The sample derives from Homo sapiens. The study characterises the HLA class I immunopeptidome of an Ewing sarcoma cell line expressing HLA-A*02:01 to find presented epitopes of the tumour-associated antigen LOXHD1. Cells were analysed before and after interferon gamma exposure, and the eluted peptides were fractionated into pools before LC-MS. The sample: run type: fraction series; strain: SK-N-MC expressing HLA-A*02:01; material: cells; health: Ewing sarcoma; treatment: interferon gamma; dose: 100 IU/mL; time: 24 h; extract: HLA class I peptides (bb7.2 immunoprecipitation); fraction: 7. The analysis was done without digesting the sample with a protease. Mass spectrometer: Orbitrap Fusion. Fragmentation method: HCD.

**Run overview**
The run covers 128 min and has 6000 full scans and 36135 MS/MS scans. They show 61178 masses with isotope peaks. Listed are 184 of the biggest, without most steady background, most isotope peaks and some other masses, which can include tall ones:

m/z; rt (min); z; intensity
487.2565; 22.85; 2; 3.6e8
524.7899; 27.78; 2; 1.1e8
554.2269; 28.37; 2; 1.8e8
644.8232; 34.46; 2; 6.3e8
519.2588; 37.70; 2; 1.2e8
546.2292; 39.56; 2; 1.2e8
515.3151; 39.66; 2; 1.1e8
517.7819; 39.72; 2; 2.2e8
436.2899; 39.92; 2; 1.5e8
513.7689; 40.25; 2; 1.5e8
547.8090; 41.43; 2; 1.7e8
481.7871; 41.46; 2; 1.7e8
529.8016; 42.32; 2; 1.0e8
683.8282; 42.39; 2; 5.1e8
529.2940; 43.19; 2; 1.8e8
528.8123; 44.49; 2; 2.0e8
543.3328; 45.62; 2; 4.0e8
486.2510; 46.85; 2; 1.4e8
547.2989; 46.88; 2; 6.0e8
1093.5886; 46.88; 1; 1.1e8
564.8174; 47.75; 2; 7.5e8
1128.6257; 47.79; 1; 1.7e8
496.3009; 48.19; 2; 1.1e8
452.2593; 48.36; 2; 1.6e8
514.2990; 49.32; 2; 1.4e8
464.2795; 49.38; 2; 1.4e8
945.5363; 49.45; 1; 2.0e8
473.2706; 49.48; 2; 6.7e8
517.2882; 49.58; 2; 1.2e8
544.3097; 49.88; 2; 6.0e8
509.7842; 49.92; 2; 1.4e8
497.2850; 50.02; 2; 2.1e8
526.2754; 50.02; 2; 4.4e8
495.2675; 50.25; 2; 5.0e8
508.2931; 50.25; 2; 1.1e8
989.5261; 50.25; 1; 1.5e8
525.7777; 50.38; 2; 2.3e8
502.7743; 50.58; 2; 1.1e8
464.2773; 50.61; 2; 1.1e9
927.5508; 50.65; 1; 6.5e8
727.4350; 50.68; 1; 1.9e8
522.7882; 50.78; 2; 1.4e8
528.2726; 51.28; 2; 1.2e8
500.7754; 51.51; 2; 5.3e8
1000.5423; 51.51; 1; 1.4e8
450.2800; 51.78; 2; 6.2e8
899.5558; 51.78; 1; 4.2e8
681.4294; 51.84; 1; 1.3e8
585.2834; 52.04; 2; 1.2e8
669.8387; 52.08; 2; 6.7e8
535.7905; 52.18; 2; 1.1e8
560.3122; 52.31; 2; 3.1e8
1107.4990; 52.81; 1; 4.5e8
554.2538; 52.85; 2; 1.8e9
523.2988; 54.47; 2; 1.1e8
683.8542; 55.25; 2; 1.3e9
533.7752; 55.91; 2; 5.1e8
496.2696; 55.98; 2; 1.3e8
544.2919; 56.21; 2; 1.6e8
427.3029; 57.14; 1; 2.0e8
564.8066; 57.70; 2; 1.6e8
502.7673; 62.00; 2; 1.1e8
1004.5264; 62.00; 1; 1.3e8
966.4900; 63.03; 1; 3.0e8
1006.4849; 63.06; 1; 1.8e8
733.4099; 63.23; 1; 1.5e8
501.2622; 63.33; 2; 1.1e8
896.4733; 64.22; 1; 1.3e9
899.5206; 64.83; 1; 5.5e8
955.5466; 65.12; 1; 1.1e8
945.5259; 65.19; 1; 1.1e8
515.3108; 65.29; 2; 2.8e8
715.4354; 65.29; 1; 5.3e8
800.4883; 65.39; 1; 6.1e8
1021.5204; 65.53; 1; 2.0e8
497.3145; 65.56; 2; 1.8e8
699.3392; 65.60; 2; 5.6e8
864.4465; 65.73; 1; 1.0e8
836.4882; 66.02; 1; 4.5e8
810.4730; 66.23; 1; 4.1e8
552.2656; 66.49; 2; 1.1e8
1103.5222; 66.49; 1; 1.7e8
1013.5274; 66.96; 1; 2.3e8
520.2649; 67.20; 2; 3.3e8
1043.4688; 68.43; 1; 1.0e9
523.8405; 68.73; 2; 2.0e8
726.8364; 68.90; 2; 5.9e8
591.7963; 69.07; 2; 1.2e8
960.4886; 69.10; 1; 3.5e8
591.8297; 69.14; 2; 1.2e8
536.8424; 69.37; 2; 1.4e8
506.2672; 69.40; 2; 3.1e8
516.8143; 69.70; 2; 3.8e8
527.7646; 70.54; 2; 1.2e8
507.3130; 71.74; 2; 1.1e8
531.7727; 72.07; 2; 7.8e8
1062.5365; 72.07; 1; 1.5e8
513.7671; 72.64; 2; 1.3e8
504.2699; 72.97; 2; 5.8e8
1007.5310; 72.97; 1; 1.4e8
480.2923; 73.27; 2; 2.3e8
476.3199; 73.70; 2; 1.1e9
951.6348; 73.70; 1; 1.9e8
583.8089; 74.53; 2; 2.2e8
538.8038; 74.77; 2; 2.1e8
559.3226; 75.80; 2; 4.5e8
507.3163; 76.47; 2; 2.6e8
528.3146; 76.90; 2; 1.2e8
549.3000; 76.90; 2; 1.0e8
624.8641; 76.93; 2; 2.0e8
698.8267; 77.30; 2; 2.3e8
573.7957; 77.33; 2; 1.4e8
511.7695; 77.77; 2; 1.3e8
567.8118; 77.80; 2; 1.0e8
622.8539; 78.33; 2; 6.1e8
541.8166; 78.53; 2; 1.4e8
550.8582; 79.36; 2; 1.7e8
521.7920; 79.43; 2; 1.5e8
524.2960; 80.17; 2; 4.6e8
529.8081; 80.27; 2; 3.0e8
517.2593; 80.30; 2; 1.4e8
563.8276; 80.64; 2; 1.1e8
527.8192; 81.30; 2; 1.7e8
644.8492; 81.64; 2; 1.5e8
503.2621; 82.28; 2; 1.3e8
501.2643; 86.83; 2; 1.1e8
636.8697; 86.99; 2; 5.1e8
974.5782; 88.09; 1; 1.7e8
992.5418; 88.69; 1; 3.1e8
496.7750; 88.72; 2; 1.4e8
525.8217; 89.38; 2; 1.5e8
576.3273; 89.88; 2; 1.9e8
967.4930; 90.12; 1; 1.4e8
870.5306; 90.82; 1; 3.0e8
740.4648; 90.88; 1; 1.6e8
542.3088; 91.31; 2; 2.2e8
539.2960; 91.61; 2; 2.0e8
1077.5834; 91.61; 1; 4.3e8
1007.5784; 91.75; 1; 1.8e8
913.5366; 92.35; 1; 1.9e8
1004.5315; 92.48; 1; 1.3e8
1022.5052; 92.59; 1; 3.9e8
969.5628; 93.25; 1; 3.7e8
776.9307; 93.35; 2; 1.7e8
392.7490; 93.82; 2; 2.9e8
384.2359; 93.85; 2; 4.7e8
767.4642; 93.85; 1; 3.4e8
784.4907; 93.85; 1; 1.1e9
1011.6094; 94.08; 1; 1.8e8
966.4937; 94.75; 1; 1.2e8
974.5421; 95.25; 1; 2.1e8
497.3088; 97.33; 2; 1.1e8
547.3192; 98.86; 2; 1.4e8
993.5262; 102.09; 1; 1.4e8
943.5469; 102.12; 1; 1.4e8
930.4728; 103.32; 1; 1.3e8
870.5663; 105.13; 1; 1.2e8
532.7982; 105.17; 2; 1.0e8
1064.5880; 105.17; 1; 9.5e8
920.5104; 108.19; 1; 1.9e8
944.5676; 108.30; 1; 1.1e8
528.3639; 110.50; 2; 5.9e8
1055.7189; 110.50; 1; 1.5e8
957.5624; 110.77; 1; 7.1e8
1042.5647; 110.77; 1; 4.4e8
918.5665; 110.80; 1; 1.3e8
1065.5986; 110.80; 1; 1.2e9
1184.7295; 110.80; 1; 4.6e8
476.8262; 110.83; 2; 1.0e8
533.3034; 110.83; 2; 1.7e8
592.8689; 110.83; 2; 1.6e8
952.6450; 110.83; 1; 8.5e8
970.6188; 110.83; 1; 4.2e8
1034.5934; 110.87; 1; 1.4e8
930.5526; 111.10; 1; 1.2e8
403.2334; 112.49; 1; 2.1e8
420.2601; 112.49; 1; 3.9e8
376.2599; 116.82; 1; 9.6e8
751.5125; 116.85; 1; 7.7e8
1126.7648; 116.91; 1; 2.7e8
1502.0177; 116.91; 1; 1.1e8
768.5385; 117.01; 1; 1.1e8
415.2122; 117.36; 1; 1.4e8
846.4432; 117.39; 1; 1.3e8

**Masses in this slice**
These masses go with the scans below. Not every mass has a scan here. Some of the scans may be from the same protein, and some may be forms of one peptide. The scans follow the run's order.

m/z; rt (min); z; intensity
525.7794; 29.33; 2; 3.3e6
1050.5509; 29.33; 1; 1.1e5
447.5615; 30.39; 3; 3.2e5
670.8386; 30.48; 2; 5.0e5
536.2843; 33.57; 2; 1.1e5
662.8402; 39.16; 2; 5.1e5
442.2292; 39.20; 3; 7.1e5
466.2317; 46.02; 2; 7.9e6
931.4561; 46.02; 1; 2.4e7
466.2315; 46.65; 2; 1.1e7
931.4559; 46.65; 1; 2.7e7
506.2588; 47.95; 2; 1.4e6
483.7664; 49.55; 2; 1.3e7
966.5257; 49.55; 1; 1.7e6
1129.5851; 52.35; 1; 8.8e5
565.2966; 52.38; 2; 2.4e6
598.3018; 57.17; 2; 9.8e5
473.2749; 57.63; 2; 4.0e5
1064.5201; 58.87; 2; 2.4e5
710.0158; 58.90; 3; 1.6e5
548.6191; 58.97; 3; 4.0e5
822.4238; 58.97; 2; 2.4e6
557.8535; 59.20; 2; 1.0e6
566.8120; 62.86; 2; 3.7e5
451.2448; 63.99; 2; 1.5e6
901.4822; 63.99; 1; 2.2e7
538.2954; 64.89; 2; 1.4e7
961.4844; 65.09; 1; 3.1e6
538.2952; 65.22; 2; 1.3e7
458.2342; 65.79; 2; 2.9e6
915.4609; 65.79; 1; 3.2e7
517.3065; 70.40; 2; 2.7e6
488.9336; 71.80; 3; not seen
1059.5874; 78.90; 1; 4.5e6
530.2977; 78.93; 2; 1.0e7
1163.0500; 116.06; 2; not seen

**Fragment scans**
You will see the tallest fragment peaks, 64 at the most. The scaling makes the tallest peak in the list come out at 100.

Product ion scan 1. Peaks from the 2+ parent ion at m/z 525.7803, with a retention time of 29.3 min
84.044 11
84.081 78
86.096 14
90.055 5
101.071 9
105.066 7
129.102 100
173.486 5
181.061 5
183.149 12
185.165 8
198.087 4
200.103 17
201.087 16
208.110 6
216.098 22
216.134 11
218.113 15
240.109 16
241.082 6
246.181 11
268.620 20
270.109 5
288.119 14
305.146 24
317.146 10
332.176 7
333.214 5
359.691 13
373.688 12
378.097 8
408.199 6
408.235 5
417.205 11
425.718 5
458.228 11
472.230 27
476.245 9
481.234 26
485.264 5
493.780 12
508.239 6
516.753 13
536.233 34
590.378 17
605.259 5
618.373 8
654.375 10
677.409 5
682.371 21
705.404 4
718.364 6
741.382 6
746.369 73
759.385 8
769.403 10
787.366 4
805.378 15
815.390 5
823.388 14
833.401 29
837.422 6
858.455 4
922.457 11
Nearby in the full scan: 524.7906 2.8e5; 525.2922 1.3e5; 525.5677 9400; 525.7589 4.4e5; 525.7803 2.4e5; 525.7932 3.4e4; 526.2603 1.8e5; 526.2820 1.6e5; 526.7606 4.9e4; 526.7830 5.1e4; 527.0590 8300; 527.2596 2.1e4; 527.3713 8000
Peptide: KVDDM(+15.99)LSKV (probable)
From: Polycomb protein SUZ12 (SUZ12, Q15022)
Annotated peaks: Imm-K-NH3 84.081, b7 805.378, Imm-L/I 86.096, y7 823.388, prec-CH4SO++ 493.780, b4 458.228, y8 922.457, y2 246.181, y7-CH4SO 759.385, b7-CH4SO 741.382, y3 333.214, b5 605.259, b7-H2O 787.366, y8-CH4SO 858.455

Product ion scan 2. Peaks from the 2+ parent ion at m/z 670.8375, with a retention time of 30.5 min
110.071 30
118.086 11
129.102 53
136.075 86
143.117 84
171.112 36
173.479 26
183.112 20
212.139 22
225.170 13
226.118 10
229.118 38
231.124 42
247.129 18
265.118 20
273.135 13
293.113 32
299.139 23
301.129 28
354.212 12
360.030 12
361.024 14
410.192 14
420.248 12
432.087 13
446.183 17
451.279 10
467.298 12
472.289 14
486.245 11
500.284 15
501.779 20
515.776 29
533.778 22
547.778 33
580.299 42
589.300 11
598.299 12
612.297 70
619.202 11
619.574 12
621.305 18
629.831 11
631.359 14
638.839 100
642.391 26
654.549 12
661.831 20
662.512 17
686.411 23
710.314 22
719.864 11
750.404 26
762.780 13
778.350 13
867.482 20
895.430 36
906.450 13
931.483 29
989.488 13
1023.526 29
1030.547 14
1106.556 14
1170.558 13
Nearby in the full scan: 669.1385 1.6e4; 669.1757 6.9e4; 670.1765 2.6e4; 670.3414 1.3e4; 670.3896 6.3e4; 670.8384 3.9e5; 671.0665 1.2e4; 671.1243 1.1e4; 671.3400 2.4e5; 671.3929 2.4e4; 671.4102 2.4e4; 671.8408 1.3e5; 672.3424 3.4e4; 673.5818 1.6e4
Peptide: GLM(+15.99)KGKHYYEV (secure)
From: ATP-dependent RNA helicase DDX1 (DDX1, Q92499)
Annotated peaks: prec-CH4SO++ 638.839, Imm-Y 136.075, a2 143.117, b10++ 612.297, y2-H2O 229.118, y7 895.430, b2 171.112, b9++ 547.778, YE internal 293.113, Imm-H 110.071, y8 1023.526, b8 931.483, HY internal 301.129, b7-H2O 750.404, y5 710.314, YE-CO internal 265.118, b8-CH4SO 867.482, prec-H2O++ 661.831, y2 247.129, b9-CH4SO 1030.547, y3 410.192, y9-CH4SO 1106.556, b6 631.359, HY-CO internal 273.135, y9 1170.558, y1 118.086, GKHY internal 486.245, KGKH internal 451.279

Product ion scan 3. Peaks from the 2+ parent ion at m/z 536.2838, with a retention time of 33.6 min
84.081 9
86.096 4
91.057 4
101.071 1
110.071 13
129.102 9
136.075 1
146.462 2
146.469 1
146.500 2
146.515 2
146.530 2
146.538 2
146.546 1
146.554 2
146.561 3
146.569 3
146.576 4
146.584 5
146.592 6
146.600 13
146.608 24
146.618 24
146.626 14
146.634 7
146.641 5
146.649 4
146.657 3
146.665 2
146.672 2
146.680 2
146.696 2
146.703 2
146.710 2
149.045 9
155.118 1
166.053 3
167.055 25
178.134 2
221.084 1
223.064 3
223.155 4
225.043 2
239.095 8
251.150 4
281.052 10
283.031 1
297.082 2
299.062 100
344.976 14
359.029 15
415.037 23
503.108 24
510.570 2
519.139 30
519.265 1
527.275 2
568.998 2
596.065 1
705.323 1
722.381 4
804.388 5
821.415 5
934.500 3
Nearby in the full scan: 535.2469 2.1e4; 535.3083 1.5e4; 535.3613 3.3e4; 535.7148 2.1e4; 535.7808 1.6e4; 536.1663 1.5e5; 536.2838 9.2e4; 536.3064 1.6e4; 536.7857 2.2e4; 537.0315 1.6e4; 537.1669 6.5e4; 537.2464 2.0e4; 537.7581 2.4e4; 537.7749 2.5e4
Peptide: no confident match

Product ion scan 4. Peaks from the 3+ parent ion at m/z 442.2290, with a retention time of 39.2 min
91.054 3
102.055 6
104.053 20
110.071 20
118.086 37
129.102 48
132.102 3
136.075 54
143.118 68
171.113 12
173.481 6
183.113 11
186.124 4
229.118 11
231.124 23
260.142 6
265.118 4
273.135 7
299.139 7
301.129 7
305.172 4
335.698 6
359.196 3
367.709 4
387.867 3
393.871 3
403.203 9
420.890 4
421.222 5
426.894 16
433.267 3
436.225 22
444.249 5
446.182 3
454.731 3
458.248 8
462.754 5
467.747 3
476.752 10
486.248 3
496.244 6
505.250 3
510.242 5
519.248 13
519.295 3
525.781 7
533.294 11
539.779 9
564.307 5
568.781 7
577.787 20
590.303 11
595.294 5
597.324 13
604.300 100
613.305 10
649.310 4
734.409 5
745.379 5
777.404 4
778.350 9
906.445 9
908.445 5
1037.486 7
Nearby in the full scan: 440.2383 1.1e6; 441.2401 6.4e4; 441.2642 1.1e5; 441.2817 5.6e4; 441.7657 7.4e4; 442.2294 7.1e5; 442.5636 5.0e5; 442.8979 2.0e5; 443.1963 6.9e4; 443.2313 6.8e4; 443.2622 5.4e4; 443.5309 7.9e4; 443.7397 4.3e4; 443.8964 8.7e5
Against scan 2, this peptide measures about 16.00 Da lighter. The peaks in common include scan 2's b2 and y1. Moved by the same mass, divided by the ion's charge: scan 2's b9++ to 539.779, b10++ to 604.300.
Peptide: GLMKGKHYYEV (probable)
From: ATP-dependent RNA helicase DDX1 (DDX1, Q92499)
Annotated peaks: b10++ 604.300, a2 143.118, Imm-Y 136.075, y1 118.086, prec-H2O+++ 436.225, Imm-H 110.071, Imm-M 104.053, y9++ 577.787, b2 171.113, y2-H2O 229.118, b9++ 539.779, b8++ 458.248, HY internal 301.129, y9-H2O++ 568.781, HY-CO internal 273.135, Imm-E 102.055, MK internal 260.142, b10-H2O++ 595.294, b7-H2O 734.409, b7-H2O++ 367.709, KG internal 186.124, GKHY internal 486.248

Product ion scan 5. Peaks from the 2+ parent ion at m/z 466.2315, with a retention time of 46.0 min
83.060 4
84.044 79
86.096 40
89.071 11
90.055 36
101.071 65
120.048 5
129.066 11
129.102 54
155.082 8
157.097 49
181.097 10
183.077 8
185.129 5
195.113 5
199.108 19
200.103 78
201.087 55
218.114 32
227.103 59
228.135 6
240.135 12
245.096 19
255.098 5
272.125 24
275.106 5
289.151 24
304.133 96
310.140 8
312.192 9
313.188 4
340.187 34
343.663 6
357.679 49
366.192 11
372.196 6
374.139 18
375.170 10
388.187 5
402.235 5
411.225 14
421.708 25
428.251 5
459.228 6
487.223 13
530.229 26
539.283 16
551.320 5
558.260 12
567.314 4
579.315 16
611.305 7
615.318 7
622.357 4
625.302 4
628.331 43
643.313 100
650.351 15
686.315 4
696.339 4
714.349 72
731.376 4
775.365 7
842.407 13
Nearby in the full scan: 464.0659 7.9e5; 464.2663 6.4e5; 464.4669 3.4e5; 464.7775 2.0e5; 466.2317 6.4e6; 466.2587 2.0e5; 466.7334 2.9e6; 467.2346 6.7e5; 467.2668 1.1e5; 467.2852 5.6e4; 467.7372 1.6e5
Peptide: GVM(+15.99)PEIAQA (secure)
From: ATP-dependent RNA helicase DDX1 (DDX1, Q92499)
Annotated peaks: b6 643.313, b3 304.133, Imm-E-H2O 84.044, y2-H2O 200.103, b7 714.349, Imm-Q 101.071, PE internal 227.103, y2-NH3 201.087, a2 129.102, b2 157.097, y6 628.331, Imm-L/I 86.096, y1 90.055, PEI internal 340.187, y2 218.114, b5 530.229, y3-NH3 272.125, y3 289.151, PE-CO internal 199.108, M(+15.99)P internal 245.096, M(+15.99)PE internal 374.139, PEIAQ internal 539.283, b6-CH4SO 579.315, b7-CH4SO 650.351, PEIA internal 411.225, b8 842.407, M(+15.99)PEI internal 487.223, b3-CH4SO 240.135, y6-NH3 611.305, a6 615.318, y7 775.365, y4 402.235, IA internal 185.129, b6-H2O 625.302, IAQ internal 313.188, b7-H2O 696.339

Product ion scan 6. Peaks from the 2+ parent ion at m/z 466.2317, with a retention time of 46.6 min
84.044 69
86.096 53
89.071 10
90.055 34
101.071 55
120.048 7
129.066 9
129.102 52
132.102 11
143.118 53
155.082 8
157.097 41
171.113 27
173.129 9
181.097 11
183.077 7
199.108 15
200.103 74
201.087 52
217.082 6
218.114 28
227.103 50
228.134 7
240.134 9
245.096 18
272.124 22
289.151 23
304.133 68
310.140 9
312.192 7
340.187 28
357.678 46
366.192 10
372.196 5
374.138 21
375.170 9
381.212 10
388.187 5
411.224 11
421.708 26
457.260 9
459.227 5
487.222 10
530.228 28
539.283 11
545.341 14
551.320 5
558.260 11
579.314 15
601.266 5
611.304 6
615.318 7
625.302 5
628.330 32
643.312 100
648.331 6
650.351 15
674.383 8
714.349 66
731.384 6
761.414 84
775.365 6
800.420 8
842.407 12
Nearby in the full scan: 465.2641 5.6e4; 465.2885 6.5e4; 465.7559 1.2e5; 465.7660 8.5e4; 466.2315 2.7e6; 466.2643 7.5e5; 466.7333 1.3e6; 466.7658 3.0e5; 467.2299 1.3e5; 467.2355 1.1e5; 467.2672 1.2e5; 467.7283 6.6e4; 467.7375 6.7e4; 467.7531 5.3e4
Same precursor as scan 5. Recurring here: scan 5's b6, b7, b8, y1, y2, y3, y6 and y7.
Peptide: GVM(+15.99)PEIAQA (secure)
From: ATP-dependent RNA helicase DDX1 (DDX1, Q92499)
Annotated peaks: b6 643.312, y2-H2O 200.103, Imm-E-H2O 84.044, b3 304.133, b7 714.349, Imm-Q 101.071, Imm-L/I 86.096, y2-NH3 201.087, a2 129.102, PE internal 227.103, b2 157.097, y1 90.055, y6 628.330, b5 530.228, PEI internal 340.187, y2 218.114, y3 289.151, y3-NH3 272.124, M(+15.99)PE internal 374.138, M(+15.99)P internal 245.096, PE-CO internal 199.108, b6-CH4SO 579.314, b7-CH4SO 650.351, b8 842.407, PEIAQ internal 539.283, PEIA internal 411.224, M(+15.99)PEI internal 487.222, b3-CH4SO 240.134, a6 615.318, y6-NH3 611.304, y7 775.365, b6-H2O 625.302

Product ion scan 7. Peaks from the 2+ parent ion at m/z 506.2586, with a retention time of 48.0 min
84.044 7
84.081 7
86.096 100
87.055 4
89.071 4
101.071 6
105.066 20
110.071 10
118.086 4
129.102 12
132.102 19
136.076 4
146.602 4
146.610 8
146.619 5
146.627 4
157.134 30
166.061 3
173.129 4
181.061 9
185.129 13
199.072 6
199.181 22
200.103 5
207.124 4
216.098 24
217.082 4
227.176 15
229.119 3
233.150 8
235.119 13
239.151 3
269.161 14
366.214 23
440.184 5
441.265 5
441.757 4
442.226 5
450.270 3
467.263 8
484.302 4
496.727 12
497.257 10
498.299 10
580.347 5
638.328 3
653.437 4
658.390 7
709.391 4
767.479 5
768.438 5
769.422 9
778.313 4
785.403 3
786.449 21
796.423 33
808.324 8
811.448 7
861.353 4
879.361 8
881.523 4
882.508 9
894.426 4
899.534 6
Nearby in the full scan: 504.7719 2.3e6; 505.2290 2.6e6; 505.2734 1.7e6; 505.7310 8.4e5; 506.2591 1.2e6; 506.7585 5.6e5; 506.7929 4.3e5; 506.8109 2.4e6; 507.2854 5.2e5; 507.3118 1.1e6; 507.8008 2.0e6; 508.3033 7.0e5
Peptide: SQSELTPHL (secure)
From: Meiosis regulator and mRNA stability factor 1 (MARF1, Q9Y4F3)
Annotated peaks: Imm-L/I 86.096, y7 796.423, b2 216.098, y3 366.214, y1 132.102, y2 269.161, prec-H2O++ 497.257, Imm-H 110.071, y4 467.263, Imm-E-H2O 84.044, Imm-Q 101.071, b2-NH3 199.072, y5 580.347, y6 709.391
Likely co-fragmented peptide: ILQKGLNNL (2+, m/z 506.81): b2 227.176, b6 653.437, y6 658.390, b7 767.479, y7 786.449, b8 881.523, y8 899.534

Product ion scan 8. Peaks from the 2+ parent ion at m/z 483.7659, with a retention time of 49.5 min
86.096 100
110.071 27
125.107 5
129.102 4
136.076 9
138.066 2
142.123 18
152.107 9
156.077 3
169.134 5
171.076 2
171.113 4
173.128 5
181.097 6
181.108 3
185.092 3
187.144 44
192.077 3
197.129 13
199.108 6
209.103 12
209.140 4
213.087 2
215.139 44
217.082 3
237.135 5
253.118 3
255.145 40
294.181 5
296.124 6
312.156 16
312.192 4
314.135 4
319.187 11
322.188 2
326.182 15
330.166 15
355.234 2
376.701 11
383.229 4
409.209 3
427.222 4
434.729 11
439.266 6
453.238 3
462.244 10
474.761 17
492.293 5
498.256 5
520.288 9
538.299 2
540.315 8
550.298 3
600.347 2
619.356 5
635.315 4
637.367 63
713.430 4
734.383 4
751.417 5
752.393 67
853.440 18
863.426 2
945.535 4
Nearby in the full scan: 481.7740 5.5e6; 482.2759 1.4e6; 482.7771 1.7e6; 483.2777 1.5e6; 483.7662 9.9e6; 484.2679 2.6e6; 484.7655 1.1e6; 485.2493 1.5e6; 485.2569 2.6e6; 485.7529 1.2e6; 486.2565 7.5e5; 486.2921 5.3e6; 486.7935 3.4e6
Peptide: LTDPTLAHV (secure)
From: TGF-beta-activated kinase 1 and MAP3K7-binding protein 2 (TAB2, Q9NYJ8)
Annotated peaks: Imm-L/I 86.096, y7 752.393, y6 637.367, a2 187.144, b2 215.139, y2 255.145, Imm-H 110.071, y8 853.440, prec-H2O++ 474.761, b3-H2O 312.156, y3 326.182, b3 330.166, b2-H2O 197.129, AH internal 209.103, y6++ 319.187, y7++ 376.701, PTLAH internal 520.288, y5 540.315, y4 439.266, TDP-H2O internal 296.124, PT-H2O internal 181.097, PT internal 199.108, y6-H2O 619.356, PTL-H2O internal 294.181, y2-H2O 237.135, PT-CO internal 171.113, PTLA internal 383.229, TDP internal 314.135, PTL internal 312.192, y7-H2O 734.383, b4 427.222, AH-CO internal 181.108, TD internal 217.082, DP-CO internal 185.092, b4-H2O 409.209, LAH internal 322.188, DP internal 213.087

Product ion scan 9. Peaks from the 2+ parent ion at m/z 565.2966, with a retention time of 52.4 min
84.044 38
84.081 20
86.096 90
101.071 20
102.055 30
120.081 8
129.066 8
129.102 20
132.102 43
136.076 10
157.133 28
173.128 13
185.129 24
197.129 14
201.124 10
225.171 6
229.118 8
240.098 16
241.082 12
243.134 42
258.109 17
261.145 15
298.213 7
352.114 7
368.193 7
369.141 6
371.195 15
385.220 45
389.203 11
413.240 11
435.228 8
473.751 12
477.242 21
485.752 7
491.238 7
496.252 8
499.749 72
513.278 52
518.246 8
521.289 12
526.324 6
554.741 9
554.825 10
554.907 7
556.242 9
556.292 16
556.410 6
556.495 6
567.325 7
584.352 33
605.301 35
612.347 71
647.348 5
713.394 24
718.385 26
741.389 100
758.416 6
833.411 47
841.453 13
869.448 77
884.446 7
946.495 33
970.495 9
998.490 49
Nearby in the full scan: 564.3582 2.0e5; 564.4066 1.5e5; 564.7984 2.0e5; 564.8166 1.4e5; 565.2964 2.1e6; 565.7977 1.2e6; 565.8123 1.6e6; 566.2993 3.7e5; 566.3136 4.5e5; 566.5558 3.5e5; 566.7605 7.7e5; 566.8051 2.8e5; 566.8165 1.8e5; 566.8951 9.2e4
Peptide: RLDQVEQEL (secure)
From: Structural maintenance of chromosomes protein 3 (SMC3, Q9UQE7)
Annotated peaks: b6 741.389, Imm-L/I 86.096, b7 869.448, b8++ 499.749, b5 612.347, b4 513.278, b8 998.490, b3 385.220, y1 132.102, y2-H2O 243.134, Imm-E-H2O 84.044, a5 584.352, Imm-E 102.055, a6 713.394, Imm-Q 101.071, EQ internal 258.109, prec-H2O++ 556.292, EQ-H2O internal 240.098, b6++ 371.195, y2 261.145, a7 841.453, y3 389.203, LD-CO internal 201.124, a8 970.495, b7++ 435.228, LD internal 229.118, b4-NH3 496.252, y4 518.246, b8-NH3++ 491.238, b3-NH3 368.193
Likely co-fragmented peptide: ALLDIQSSGRA (2+, m/z 565.81): b2 185.129, b3 298.213, b4 413.240, y5 477.242, b5 526.324, y6 605.301, y7 718.385, y8 833.411, y9 946.495

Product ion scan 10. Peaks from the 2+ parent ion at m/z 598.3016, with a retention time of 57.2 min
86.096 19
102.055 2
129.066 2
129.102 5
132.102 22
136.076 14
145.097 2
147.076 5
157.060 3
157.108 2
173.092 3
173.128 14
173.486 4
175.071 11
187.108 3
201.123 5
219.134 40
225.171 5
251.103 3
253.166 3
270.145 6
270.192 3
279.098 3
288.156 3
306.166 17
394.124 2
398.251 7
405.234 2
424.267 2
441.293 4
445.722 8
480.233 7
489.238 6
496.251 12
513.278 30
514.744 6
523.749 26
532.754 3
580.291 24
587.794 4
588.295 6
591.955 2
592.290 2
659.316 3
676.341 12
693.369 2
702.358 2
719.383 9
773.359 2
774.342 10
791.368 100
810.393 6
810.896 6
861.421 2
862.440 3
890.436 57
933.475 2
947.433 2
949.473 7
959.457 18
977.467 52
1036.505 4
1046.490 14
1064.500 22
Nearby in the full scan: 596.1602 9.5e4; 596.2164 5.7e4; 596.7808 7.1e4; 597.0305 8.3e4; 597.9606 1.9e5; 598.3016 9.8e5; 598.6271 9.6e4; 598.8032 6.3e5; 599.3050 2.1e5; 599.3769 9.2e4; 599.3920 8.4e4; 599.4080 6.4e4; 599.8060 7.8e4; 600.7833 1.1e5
Peptide: RLQDYDVSSI (secure)
From: Meiosis regulator and mRNA stability factor 1 (MARF1, Q9Y4F3)
Annotated peaks: b6 791.368, b7 890.436, b8 977.467, y2 219.134, b4 513.278, b9-H2O++ 523.749, b9 1064.500, y1 132.102, Imm-L/I 86.096, b8-H2O 959.457, y3 306.166, b9-H2O 1046.490, Imm-Y 136.076, b5 676.341, b4-NH3 496.251, SS internal 175.071, b6-NH3 774.342, b7++ 445.722, a8 949.473, b8-H2O++ 480.233, b3 398.251, b8++ 489.238, SS-CO internal 147.076, y2-H2O 201.123, a9 1036.505, b9++ 532.754, b2 270.192, DY internal 279.098, DY-CO internal 251.103, VS internal 187.108, b2-NH3 253.166, y3-H2O 288.156, SS-H2O internal 157.060, a7 862.440, b5-NH3 659.316, DYD internal 394.124, b6-H2O 773.359, y4 405.234

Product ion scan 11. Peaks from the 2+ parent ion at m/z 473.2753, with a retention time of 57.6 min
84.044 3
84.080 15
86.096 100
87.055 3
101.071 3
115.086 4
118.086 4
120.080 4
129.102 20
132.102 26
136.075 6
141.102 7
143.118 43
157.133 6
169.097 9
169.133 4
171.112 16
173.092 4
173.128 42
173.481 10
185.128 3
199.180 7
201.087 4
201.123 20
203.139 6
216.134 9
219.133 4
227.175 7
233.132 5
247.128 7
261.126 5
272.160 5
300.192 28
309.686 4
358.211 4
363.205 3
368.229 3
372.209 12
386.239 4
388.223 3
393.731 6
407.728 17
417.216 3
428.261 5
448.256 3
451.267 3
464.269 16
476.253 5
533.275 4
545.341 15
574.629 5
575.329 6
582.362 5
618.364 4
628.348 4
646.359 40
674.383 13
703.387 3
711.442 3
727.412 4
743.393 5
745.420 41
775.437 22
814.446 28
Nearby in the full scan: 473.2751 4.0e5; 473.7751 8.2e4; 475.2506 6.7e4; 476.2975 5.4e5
Peptide: GLSKM(+15.99)LPAL (probable)
From: Methylcytosine dioxygenase TET2 (TET2, Q6N021)
Annotated peaks: Imm-L/I 86.096, a2 143.118, LS-CO internal 173.128, b6 646.359, b8 814.446, y3 300.192, y1 132.102, y7 775.437, LS internal 201.123, b8++ 407.728, b2 171.112, prec-H2O++ 464.269, Imm-K-NH3 84.080, b7++ 372.209, SK internal 216.134, PA internal 169.097, PA-CO internal 141.102, y2 203.139, LSKM(+15.99) internal 476.253, M(+15.99)L internal 261.126, b6-CH4SO 582.362, M(+15.99)L-CO internal 233.132, b4 386.239, b6-H2O 628.348, b5 533.275, a6 618.364, y7++ 388.223, y7-CH4SO 711.442, y2-H2O 185.128, b7-H2O++ 363.205, b4-H2O 368.229

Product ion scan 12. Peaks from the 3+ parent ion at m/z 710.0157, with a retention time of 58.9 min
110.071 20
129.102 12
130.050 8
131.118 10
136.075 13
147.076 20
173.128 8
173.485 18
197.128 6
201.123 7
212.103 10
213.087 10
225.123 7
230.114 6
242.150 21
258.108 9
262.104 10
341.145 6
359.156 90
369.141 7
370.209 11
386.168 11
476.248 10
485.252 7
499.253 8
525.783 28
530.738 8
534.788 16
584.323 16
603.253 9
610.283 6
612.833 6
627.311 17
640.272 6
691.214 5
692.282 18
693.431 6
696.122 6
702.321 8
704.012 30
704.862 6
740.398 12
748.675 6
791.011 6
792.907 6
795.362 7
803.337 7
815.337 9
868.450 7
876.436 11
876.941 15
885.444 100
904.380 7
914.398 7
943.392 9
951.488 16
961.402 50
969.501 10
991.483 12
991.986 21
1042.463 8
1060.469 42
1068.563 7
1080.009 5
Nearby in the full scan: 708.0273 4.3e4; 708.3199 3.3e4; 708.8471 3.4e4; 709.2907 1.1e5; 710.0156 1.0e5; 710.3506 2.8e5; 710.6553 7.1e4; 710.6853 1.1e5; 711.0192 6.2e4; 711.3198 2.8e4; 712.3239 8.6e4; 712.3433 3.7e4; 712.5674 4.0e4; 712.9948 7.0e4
Peptide: LQQEQLQTVVGTYHGSPDQ (secure)
From: Caprin-1 (CAPRIN1, Q14444)
Annotated peaks: b16++ 885.444, y3 359.156, y9 961.402, y10 1060.469, prec-H2O+++ 704.012, b18++ M+1 991.986, b2 242.150, y1 147.076, Imm-H 110.071, b5 627.311, b8-H2O 951.488, b16-H2O++ M+1 876.941, Imm-Y 136.075, b18++ 991.483, b6 740.398, b16-H2O++ 876.436, QQE internal 386.168, b3 370.209, QT-H2O internal 212.103, PD internal 213.087, y2 262.104, b8 969.501, QE internal 258.108, y9-H2O 943.392, y1-NH3 130.050, y10-H2O 1042.463, y10++ 530.738, b4 499.253, TV-CO internal 173.128, b9 1068.563, y7 803.337, y8 904.380, b2-NH3 225.123, b7 868.450, TV internal 201.123, b5-NH3 610.283, QT internal 230.114, y6 640.272, y3-H2O 341.145

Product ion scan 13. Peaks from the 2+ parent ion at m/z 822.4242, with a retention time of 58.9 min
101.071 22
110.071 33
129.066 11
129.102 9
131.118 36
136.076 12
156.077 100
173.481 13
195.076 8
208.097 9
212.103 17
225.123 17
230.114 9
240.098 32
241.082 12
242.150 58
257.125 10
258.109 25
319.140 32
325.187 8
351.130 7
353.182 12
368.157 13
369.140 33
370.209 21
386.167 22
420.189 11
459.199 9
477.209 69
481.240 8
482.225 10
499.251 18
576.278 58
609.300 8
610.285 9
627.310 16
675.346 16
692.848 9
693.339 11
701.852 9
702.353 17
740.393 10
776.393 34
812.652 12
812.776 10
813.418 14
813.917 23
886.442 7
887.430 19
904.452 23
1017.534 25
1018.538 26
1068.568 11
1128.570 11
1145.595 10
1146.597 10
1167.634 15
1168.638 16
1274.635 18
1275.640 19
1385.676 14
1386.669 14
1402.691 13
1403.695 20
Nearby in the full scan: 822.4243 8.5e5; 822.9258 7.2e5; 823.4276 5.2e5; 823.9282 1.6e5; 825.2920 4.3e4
Relative to scan 12, this peptide measures about 484.19 Da lighter. Recurring here: scan 12's b2, b3, b4, b5, b6 and b9. Shifted by that mass: that scan's y6 to 156.077 (y1 here), y7 to 319.140 (y2 here), y8 to 420.189 (y3 here), y9 to 477.209 (y4 here), y10 to 576.278 (y5 here).
Peptide: LQQEQLQTVVGTYH (secure)
From: Caprin-1 (CAPRIN1, Q14444)
Annotated peaks: y1 156.077, y4 477.209, y5 576.278, b2 242.150, y7 776.393, Imm-H 110.071, y2 319.140, QE-H2O internal 240.098, y9 M+1 1018.538, y9 1017.534, QE internal 258.109, prec-NH3++ 813.917, y8 904.452, Imm-Q 101.071, QQE internal 386.167, b3 370.209, y12 M+1 1403.695, y8-NH3 887.430, y11 M+1 1275.640, y11 1274.635, b4 499.251, b2-NH3 225.123, QT-H2O internal 212.103, b10 M+1 1168.638, b5 627.310, y6 675.346, b10 1167.634, y12-NH3 M+1 1386.669, prec-H2O++ 813.418, y12-NH3 1385.676, y12 1402.691, QQE-H2O internal 368.157, Imm-Y 136.076, b3-NH3 353.182, b9 1068.568, y12-NH3++ 693.339, y3 420.189, y10-NH3 1128.570, b4-NH3 482.225, y10 M+1 1146.597, y10 1145.595, b6 740.393, QQ internal 257.125, b5-NH3 610.285, y4-H2O 459.199, QT internal 230.114, y12-H2O++ 692.848, y12++ 701.852, b4-H2O 481.240, b5-H2O 609.300, y8-H2O 886.442

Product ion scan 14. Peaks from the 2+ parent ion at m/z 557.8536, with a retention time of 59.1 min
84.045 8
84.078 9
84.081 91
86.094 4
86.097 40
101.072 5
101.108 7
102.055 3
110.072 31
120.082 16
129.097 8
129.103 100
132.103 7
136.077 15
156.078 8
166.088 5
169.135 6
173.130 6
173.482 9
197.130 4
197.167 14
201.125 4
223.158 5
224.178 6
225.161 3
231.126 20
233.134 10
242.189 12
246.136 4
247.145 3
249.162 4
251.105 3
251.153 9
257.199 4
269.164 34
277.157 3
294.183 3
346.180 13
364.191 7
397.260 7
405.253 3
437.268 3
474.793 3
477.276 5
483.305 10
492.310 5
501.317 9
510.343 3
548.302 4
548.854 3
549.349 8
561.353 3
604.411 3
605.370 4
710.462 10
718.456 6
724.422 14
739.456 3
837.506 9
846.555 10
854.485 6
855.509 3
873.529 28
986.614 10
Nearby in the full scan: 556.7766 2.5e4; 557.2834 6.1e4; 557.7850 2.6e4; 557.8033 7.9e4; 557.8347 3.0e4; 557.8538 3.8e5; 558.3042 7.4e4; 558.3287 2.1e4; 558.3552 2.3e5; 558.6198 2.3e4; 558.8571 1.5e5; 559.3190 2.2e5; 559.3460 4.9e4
Peptide: KLYSLLKHL (secure)
From: Polycomb protein SUZ12 (SUZ12, Q15022)
Annotated peaks: Imm-K-NH3 84.081, Imm-L/I 86.097, y2 269.164, Imm-H 110.072, y7 873.529, Imm-Y 136.077, LYS-H2O internal 346.180, b2 242.189, b7 846.555, b8-H2O++ 483.305, y8 986.614, y6 710.462, y2-H2O 251.153, prec-NH3++ 549.349, LYS internal 364.191, y1 132.103, a1 101.108, y3 397.260, b6 718.456, b2-H2O 224.178, b8++ 492.310, LYSL internal 477.276, b5 605.370, b5-H2O++ 294.183, prec-H2O++ 548.854, b3 405.253, y7-H2O 855.509, y4 510.343, b2-NH3 225.161, y7++ 437.268

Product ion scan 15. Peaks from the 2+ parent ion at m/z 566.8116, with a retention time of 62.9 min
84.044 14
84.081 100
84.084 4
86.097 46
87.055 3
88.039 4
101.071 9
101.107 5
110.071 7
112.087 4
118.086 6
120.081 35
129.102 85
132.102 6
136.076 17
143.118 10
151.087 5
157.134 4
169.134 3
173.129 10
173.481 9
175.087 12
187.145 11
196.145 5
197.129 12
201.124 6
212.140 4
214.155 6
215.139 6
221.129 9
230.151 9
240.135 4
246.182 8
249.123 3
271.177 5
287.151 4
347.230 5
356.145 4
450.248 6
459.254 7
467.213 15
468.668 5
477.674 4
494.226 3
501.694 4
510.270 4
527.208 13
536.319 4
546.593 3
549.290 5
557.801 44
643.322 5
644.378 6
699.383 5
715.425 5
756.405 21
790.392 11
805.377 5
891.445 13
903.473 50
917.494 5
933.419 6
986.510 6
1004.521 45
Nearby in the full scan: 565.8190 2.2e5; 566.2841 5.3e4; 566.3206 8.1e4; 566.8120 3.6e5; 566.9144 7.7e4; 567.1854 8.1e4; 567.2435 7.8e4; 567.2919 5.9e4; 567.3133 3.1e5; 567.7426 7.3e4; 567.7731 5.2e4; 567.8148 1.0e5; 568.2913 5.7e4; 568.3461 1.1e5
Peptide: KTFGYTFRL (secure)
From: Meiosis regulator and mRNA stability factor 1 (MARF1, Q9Y4F3)
Annotated peaks: Imm-K-NH3 84.081, y7 903.473, Imm-L/I 86.097, y8 1004.521, prec-H2O++ 557.801, Imm-F 120.081, y6 756.405, Imm-Y 136.076, b2 230.151, y1 132.102, y8-H2O 986.510, a1 101.107, y2-NH3 271.177, y5 699.383, y4 536.319, b2-H2O 212.140, Imm-R-NH3 112.087

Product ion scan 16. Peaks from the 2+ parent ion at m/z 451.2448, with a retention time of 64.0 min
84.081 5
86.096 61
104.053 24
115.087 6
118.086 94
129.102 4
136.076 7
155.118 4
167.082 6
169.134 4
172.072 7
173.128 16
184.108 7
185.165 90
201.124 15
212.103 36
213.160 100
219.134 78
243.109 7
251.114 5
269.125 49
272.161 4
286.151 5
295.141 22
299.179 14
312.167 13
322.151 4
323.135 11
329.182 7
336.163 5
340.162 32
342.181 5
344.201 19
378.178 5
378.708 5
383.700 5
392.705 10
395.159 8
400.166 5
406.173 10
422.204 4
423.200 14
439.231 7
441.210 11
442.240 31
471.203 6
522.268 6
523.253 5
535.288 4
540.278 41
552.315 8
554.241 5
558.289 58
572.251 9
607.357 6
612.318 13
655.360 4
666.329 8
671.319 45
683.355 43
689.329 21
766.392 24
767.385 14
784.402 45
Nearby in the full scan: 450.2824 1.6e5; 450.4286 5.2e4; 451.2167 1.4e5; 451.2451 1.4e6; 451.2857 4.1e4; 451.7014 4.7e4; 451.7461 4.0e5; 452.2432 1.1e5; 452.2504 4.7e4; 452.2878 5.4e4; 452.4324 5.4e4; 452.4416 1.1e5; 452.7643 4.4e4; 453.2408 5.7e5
Peptide: VLMPNGATV (secure)
From: Methylcytosine dioxygenase TET2 (TET2, Q6N021)
Annotated peaks: b2 213.160, y1 118.086, a2 185.165, y2 219.134, Imm-L/I 86.096, y6 558.289, PNG internal 269.125, b8 784.402, y7-H2O 671.319, b7 683.355, y6-H2O 540.278, PN internal 212.103, PNGA internal 340.162, prec-H2O++ 442.240, b8-H2O 766.392, Imm-M 104.053, y7 689.329, b3 344.201, y2-H2O 201.124, b6 612.318, PNGAT internal 441.210, b7-NH3 666.329, y4-H2O 329.182, NGA internal 243.109, PN-CO internal 184.108, NG internal 172.072, MPNG internal 400.166, y3-H2O 272.161, a7 655.360

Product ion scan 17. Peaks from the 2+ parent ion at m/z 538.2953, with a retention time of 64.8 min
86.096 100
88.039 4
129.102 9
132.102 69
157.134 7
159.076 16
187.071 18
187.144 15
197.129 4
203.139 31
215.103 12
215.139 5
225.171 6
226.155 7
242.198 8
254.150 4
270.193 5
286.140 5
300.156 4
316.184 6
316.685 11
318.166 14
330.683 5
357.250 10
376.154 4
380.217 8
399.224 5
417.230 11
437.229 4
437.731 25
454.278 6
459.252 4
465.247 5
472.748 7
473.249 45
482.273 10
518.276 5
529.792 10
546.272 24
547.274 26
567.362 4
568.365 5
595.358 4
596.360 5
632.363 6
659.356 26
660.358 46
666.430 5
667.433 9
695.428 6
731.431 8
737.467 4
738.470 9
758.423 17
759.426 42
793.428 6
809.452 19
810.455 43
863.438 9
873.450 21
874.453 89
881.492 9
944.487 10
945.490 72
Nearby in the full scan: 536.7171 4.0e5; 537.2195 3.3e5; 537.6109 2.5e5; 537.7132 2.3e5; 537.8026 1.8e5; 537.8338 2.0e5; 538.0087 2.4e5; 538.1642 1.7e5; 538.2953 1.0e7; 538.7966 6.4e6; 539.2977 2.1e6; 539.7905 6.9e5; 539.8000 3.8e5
Peptide: RIM(+15.99)EVIDAI (uncertain) or RIM(+15.99)EIVDAI (uncertain)
More than one peptide fits the precursor and some of the fragments.
From: ATP-dependent 6-phosphofructokinase, liver type (PFKL, P17858), if the peptide is right
Annotated peaks, taking the likeliest candidate: Imm-L/I 86.096, y1 132.102, y2 203.139, y6 659.356, b4 546.272, b7 873.450, b7-CH4SO 809.452, b6 758.423, y3 318.166, b3 417.230, b4-CH4SO 482.273, b8 944.487, a2 242.198, b8++ 472.748, a4 518.276, b2 270.193, VIDA internal 399.224, y3-H2O 300.156, b7++ 437.229, M(+15.99)EV internal 376.154, Imm-D 88.039

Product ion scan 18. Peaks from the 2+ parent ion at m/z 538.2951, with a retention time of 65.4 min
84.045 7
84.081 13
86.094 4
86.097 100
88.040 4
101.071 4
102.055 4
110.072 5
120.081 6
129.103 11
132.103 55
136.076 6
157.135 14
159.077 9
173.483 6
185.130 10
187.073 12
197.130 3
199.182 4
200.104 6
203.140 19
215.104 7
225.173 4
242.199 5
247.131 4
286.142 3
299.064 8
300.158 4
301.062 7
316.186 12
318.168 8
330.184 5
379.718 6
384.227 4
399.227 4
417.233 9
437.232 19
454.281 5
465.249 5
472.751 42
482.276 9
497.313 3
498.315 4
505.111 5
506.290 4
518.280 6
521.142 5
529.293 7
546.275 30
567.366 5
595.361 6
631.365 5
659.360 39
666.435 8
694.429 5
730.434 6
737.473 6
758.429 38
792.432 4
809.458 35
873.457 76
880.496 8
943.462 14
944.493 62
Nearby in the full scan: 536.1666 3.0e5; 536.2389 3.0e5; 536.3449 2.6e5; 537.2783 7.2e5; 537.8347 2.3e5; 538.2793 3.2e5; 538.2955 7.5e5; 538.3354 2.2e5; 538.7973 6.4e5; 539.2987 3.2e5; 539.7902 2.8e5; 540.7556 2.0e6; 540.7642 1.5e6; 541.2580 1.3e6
Peptide: RIM(+15.99)EVIDAI (uncertain) or RIM(+15.99)EIVDAI (uncertain)
More than one peptide fits the precursor and some of the fragments.
From: ATP-dependent 6-phosphofructokinase, liver type (PFKL, P17858), if the peptide is right
Annotated peaks, taking the likeliest candidate: Imm-L/I 86.097, b7 873.457, b8 944.493, y1 132.103, b8++ 472.751, y6 659.360, b6 758.429, b7-CH4SO 809.458, b4 546.275, y2 203.140, b7++ 437.232, DA internal 187.073, y2-H2O 185.130, b4-CH4SO 482.276, b3 417.233, DA-CO internal 159.077, y3 318.168, b8-CH4SO 880.496, Imm-E-H2O 84.045, prec-H2O++ 529.293, a6 730.434, b6++ 379.718, a4 518.280, a2 242.199, b6-CH4SO 694.429, Imm-D 88.040, y3-H2O 300.158, VIDA internal 399.227, Imm-E 102.055

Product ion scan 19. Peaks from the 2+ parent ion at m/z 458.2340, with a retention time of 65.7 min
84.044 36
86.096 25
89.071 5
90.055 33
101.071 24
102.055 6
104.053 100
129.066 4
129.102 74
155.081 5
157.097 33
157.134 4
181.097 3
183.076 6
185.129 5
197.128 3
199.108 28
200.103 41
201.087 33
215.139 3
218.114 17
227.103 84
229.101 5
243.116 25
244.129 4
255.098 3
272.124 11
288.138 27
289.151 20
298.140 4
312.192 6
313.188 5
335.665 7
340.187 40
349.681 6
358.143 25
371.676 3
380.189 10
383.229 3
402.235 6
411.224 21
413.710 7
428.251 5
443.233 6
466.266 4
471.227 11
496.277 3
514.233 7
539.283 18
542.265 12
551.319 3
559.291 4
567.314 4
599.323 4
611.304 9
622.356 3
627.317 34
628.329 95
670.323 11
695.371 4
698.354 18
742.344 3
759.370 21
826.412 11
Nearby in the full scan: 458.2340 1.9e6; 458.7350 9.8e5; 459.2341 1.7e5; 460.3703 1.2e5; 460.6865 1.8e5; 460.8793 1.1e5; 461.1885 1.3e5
Against scan 5, the neutral mass is about 16.00 Da lighter. Shared peaks include scan 5's b2, y1, y2, y3, y4 and y6. Shifted by that mass: that scan's b3 to 288.138, b5 to 514.233, b6 to 627.317, b7 to 698.354, b8 to 826.412.
Peptide: GVMPEIAQA (secure)
From: ATP-dependent RNA helicase DDX1 (DDX1, Q92499)
Annotated peaks: Imm-M 104.053, y6 628.329, PE internal 227.103, a2 129.102, y2-H2O 200.103, PEI internal 340.187, Imm-E-H2O 84.044, b6 627.317, b2 157.097, y2-NH3 201.087, y1 90.055, PE-CO internal 199.108, b3 288.138, MPE internal 358.143, Imm-L/I 86.096, Imm-Q 101.071, PEIA internal 411.224, y7 759.370, y3 289.151, PEIAQ internal 539.283, b7 698.354, y2 218.114, y3-NH3 272.124, MPEI internal 471.227, b8 826.412, y6-NH3 611.304, b5 514.233, Imm-E 102.055, y4 402.235, IAQ internal 313.188, IA internal 185.129, MP internal 229.101, a6 599.323, IA-CO internal 157.134, y7-NH3 742.344

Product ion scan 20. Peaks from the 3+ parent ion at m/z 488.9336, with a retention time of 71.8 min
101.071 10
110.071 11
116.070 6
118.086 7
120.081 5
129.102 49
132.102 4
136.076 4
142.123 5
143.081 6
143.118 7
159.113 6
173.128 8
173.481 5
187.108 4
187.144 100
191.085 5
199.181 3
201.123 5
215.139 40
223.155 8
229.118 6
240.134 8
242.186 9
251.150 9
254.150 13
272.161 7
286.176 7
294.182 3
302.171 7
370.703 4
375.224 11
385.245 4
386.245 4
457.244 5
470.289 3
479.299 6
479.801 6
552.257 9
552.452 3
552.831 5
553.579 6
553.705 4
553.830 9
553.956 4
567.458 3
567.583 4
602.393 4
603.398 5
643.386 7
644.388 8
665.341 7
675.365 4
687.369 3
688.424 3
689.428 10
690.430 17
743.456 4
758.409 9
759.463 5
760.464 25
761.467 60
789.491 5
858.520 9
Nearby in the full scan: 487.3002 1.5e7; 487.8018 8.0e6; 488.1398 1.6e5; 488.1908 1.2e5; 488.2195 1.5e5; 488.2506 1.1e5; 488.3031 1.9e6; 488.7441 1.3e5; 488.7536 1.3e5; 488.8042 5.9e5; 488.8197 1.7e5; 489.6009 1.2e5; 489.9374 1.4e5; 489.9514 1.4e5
Peptide: HLWDLLEGKEKP (outside chance)
From: Caprin-1 (CAPRIN1, Q14444), if the peptide is right
Annotated peaks: Imm-H 110.071, b2 251.150, b4 552.257, a2 223.155, b5 665.341, y1 116.070, b11++ 675.365, y3++ 187.108, y6 687.369

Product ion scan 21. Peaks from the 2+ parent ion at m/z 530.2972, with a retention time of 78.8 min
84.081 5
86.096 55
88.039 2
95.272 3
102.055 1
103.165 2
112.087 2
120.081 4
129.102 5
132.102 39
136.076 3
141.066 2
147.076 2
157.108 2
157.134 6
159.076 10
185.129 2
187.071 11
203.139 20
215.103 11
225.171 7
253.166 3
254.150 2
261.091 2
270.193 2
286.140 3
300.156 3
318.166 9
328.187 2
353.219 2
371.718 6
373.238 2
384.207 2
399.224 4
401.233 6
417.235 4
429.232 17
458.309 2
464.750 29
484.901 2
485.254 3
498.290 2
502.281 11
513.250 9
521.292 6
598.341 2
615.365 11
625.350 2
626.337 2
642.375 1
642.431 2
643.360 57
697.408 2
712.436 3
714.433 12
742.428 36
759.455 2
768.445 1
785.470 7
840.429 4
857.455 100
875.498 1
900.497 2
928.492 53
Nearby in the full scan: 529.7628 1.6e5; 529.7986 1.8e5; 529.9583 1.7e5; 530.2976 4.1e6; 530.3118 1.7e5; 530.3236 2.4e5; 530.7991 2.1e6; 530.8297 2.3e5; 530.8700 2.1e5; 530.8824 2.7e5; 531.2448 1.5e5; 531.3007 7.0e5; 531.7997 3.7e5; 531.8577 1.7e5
Peptide: RIMEIVDAI (secure)
From: ATP-dependent 6-phosphofructokinase, muscle type (PFKM, P08237)
Annotated peaks: b7 857.455, b5 643.360, Imm-L/I 86.096, b8 928.492, y1 132.102, b6 742.428, b8++ 464.750, y2 203.139, b7++ 429.232, a6 714.433, DA internal 187.071, a5 615.365, VD internal 215.103, DA-CO internal 159.076, y3 318.166, b4-NH3 513.250, b6++ 371.718, b3 401.233, prec-H2O++ 521.292, b7-NH3 840.429, y4 417.235, y4-H2O 399.224, y3-H2O 300.156, b2-NH3 253.166, VDA internal 286.140, b5-NH3 626.337, b5-H2O 625.350, Imm-R-NH3 112.087, IVD internal 328.187, b2 270.193, Imm-D 88.039, a3 373.238, y2-H2O 185.129, ME internal 261.091, a8 900.497, b3-NH3 384.207, Imm-E 102.055

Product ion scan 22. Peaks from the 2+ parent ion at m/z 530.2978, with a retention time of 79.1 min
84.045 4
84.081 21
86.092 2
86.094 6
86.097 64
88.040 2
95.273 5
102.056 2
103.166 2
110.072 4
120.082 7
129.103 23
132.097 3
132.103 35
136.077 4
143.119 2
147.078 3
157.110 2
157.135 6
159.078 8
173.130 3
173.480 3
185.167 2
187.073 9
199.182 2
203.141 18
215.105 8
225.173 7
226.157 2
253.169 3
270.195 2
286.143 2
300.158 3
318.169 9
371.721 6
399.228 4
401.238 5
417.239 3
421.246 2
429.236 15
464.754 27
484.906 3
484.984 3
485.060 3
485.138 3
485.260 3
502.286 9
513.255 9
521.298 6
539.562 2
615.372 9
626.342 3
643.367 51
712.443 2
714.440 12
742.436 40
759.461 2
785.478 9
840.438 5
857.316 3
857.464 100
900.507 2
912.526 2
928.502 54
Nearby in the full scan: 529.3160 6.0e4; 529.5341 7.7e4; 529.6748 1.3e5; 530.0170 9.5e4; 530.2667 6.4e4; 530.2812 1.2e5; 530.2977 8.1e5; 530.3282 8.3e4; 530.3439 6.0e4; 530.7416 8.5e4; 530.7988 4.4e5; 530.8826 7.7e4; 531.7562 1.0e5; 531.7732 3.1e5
Same precursor as scan 21 and at about the same time. Recurring here: scan 21's b7, b7++, b8, b8++, y1, y2, y3 and y4.
Peptide: RIMEIVDAI (secure)
From: ATP-dependent 6-phosphofructokinase, muscle type (PFKM, P08237)
Annotated peaks: b7 857.464, Imm-L/I 86.097, b8 928.502, b5 643.367, b6 742.436, y1 132.103, b8++ 464.754, y2 203.141, b7++ 429.236, a6 714.440, DA internal 187.073, b4-NH3 513.255, a5 615.372, y3 318.169, DA-CO internal 159.078, VD internal 215.105, prec-H2O++ 521.298, b6++ 371.721, b7-NH3 840.438, b3 401.238, y4-H2O 399.228, Imm-E-H2O 84.045, b5-NH3 626.342, y4 417.239, b2-NH3 253.169, y3-H2O 300.158, VDA internal 286.143, a8 900.507, Imm-E 102.056, Imm-D 88.040, b2 270.195

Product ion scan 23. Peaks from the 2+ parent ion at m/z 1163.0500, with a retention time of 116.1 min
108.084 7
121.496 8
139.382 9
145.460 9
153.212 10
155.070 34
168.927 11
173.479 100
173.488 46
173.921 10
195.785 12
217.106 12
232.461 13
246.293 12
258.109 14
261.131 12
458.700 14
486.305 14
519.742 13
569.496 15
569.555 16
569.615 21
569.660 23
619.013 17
Peptide: unidentified

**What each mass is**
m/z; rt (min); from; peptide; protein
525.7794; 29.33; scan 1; KVDDM(+15.99)LSKV; SUZ12
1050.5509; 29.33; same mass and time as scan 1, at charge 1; KVDDM(+15.99)LSKV; SUZ12
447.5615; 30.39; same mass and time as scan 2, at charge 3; GLM(+15.99)KGKHYYEV; DDX1
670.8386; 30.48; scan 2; GLM(+15.99)KGKHYYEV; DDX1
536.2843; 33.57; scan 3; unassigned; -
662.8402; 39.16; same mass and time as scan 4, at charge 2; GLMKGKHYYEV; DDX1
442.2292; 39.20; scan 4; GLMKGKHYYEV; DDX1
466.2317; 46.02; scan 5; GVM(+15.99)PEIAQA; DDX1
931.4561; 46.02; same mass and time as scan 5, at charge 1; GVM(+15.99)PEIAQA; DDX1
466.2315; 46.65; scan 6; GVM(+15.99)PEIAQA; DDX1
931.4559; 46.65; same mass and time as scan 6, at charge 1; GVM(+15.99)PEIAQA; DDX1
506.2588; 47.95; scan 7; SQSELTPHL; MARF1
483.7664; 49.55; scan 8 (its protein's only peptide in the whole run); LTDPTLAHV; TAB2 (rests on one peptide)
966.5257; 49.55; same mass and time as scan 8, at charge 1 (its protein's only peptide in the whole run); LTDPTLAHV; TAB2 (rests on one peptide)
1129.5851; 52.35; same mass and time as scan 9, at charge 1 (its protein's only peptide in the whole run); RLDQVEQEL; SMC3 (rests on one peptide)
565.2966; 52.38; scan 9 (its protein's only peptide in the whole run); RLDQVEQEL; SMC3 (rests on one peptide)
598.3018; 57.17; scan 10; RLQDYDVSSI; MARF1
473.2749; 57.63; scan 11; GLSKM(+15.99)LPAL; TET2
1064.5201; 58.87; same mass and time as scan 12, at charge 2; LQQEQLQTVVGTYHGSPDQ; CAPRIN1
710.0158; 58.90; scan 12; LQQEQLQTVVGTYHGSPDQ; CAPRIN1
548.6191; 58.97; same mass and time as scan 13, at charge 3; LQQEQLQTVVGTYH; CAPRIN1
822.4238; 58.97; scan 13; LQQEQLQTVVGTYH; CAPRIN1
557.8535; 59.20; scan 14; KLYSLLKHL; SUZ12
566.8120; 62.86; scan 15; KTFGYTFRL; MARF1
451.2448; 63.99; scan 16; VLMPNGATV; TET2
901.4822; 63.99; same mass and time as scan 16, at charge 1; VLMPNGATV; TET2
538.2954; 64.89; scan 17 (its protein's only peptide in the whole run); RIM(+15.99)EVIDAI (uncertain); PFKL, if the peptide is right (rests on one peptide)
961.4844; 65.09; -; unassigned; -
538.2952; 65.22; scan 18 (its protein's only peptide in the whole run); RIM(+15.99)EVIDAI (uncertain); PFKL, if the peptide is right (rests on one peptide)
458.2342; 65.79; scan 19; GVMPEIAQA; DDX1
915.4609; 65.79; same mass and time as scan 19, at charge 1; GVMPEIAQA; DDX1
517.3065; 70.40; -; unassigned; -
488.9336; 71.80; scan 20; HLWDLLEGKEKP (only a guess); CAPRIN1, if the peptide is right
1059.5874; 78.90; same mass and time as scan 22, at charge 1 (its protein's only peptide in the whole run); RIMEIVDAI; PFKM (rests on one peptide)
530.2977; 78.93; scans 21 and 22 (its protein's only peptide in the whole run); RIMEIVDAI; PFKM (rests on one peptide)
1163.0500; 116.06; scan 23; unassigned; -

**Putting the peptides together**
- Scans 1 and 14: 2 peptides of Polycomb protein SUZ12 (SUZ12, Q15022). These scans cover residues 133-141 and 459-467 of its 739 residues.
- Scans 2, 4, 5, 6 and 19: 2 peptides of ATP-dependent RNA helicase DDX1 (DDX1, Q92499). These scans cover residues 8-16 and 127-137 of its 740 residues.
- Scans 7, 10 and 15: 3 peptides of Meiosis regulator and mRNA stability factor 1 (MARF1, Q9Y4F3). These scans cover residues 242-250 and 1366-1382 of its 1742 residues.
- Scans 11 and 16: 2 peptides of Methylcytosine dioxygenase TET2 (TET2, Q6N021). These scans cover residues 205-213 and 1796-1804 of its 2002 residues.
- Scans 12 and 13: 2 peptides of Caprin-1 (CAPRIN1, Q14444). These scans cover residues 561-579 of its 709 residues. Scan 20 may belong here too.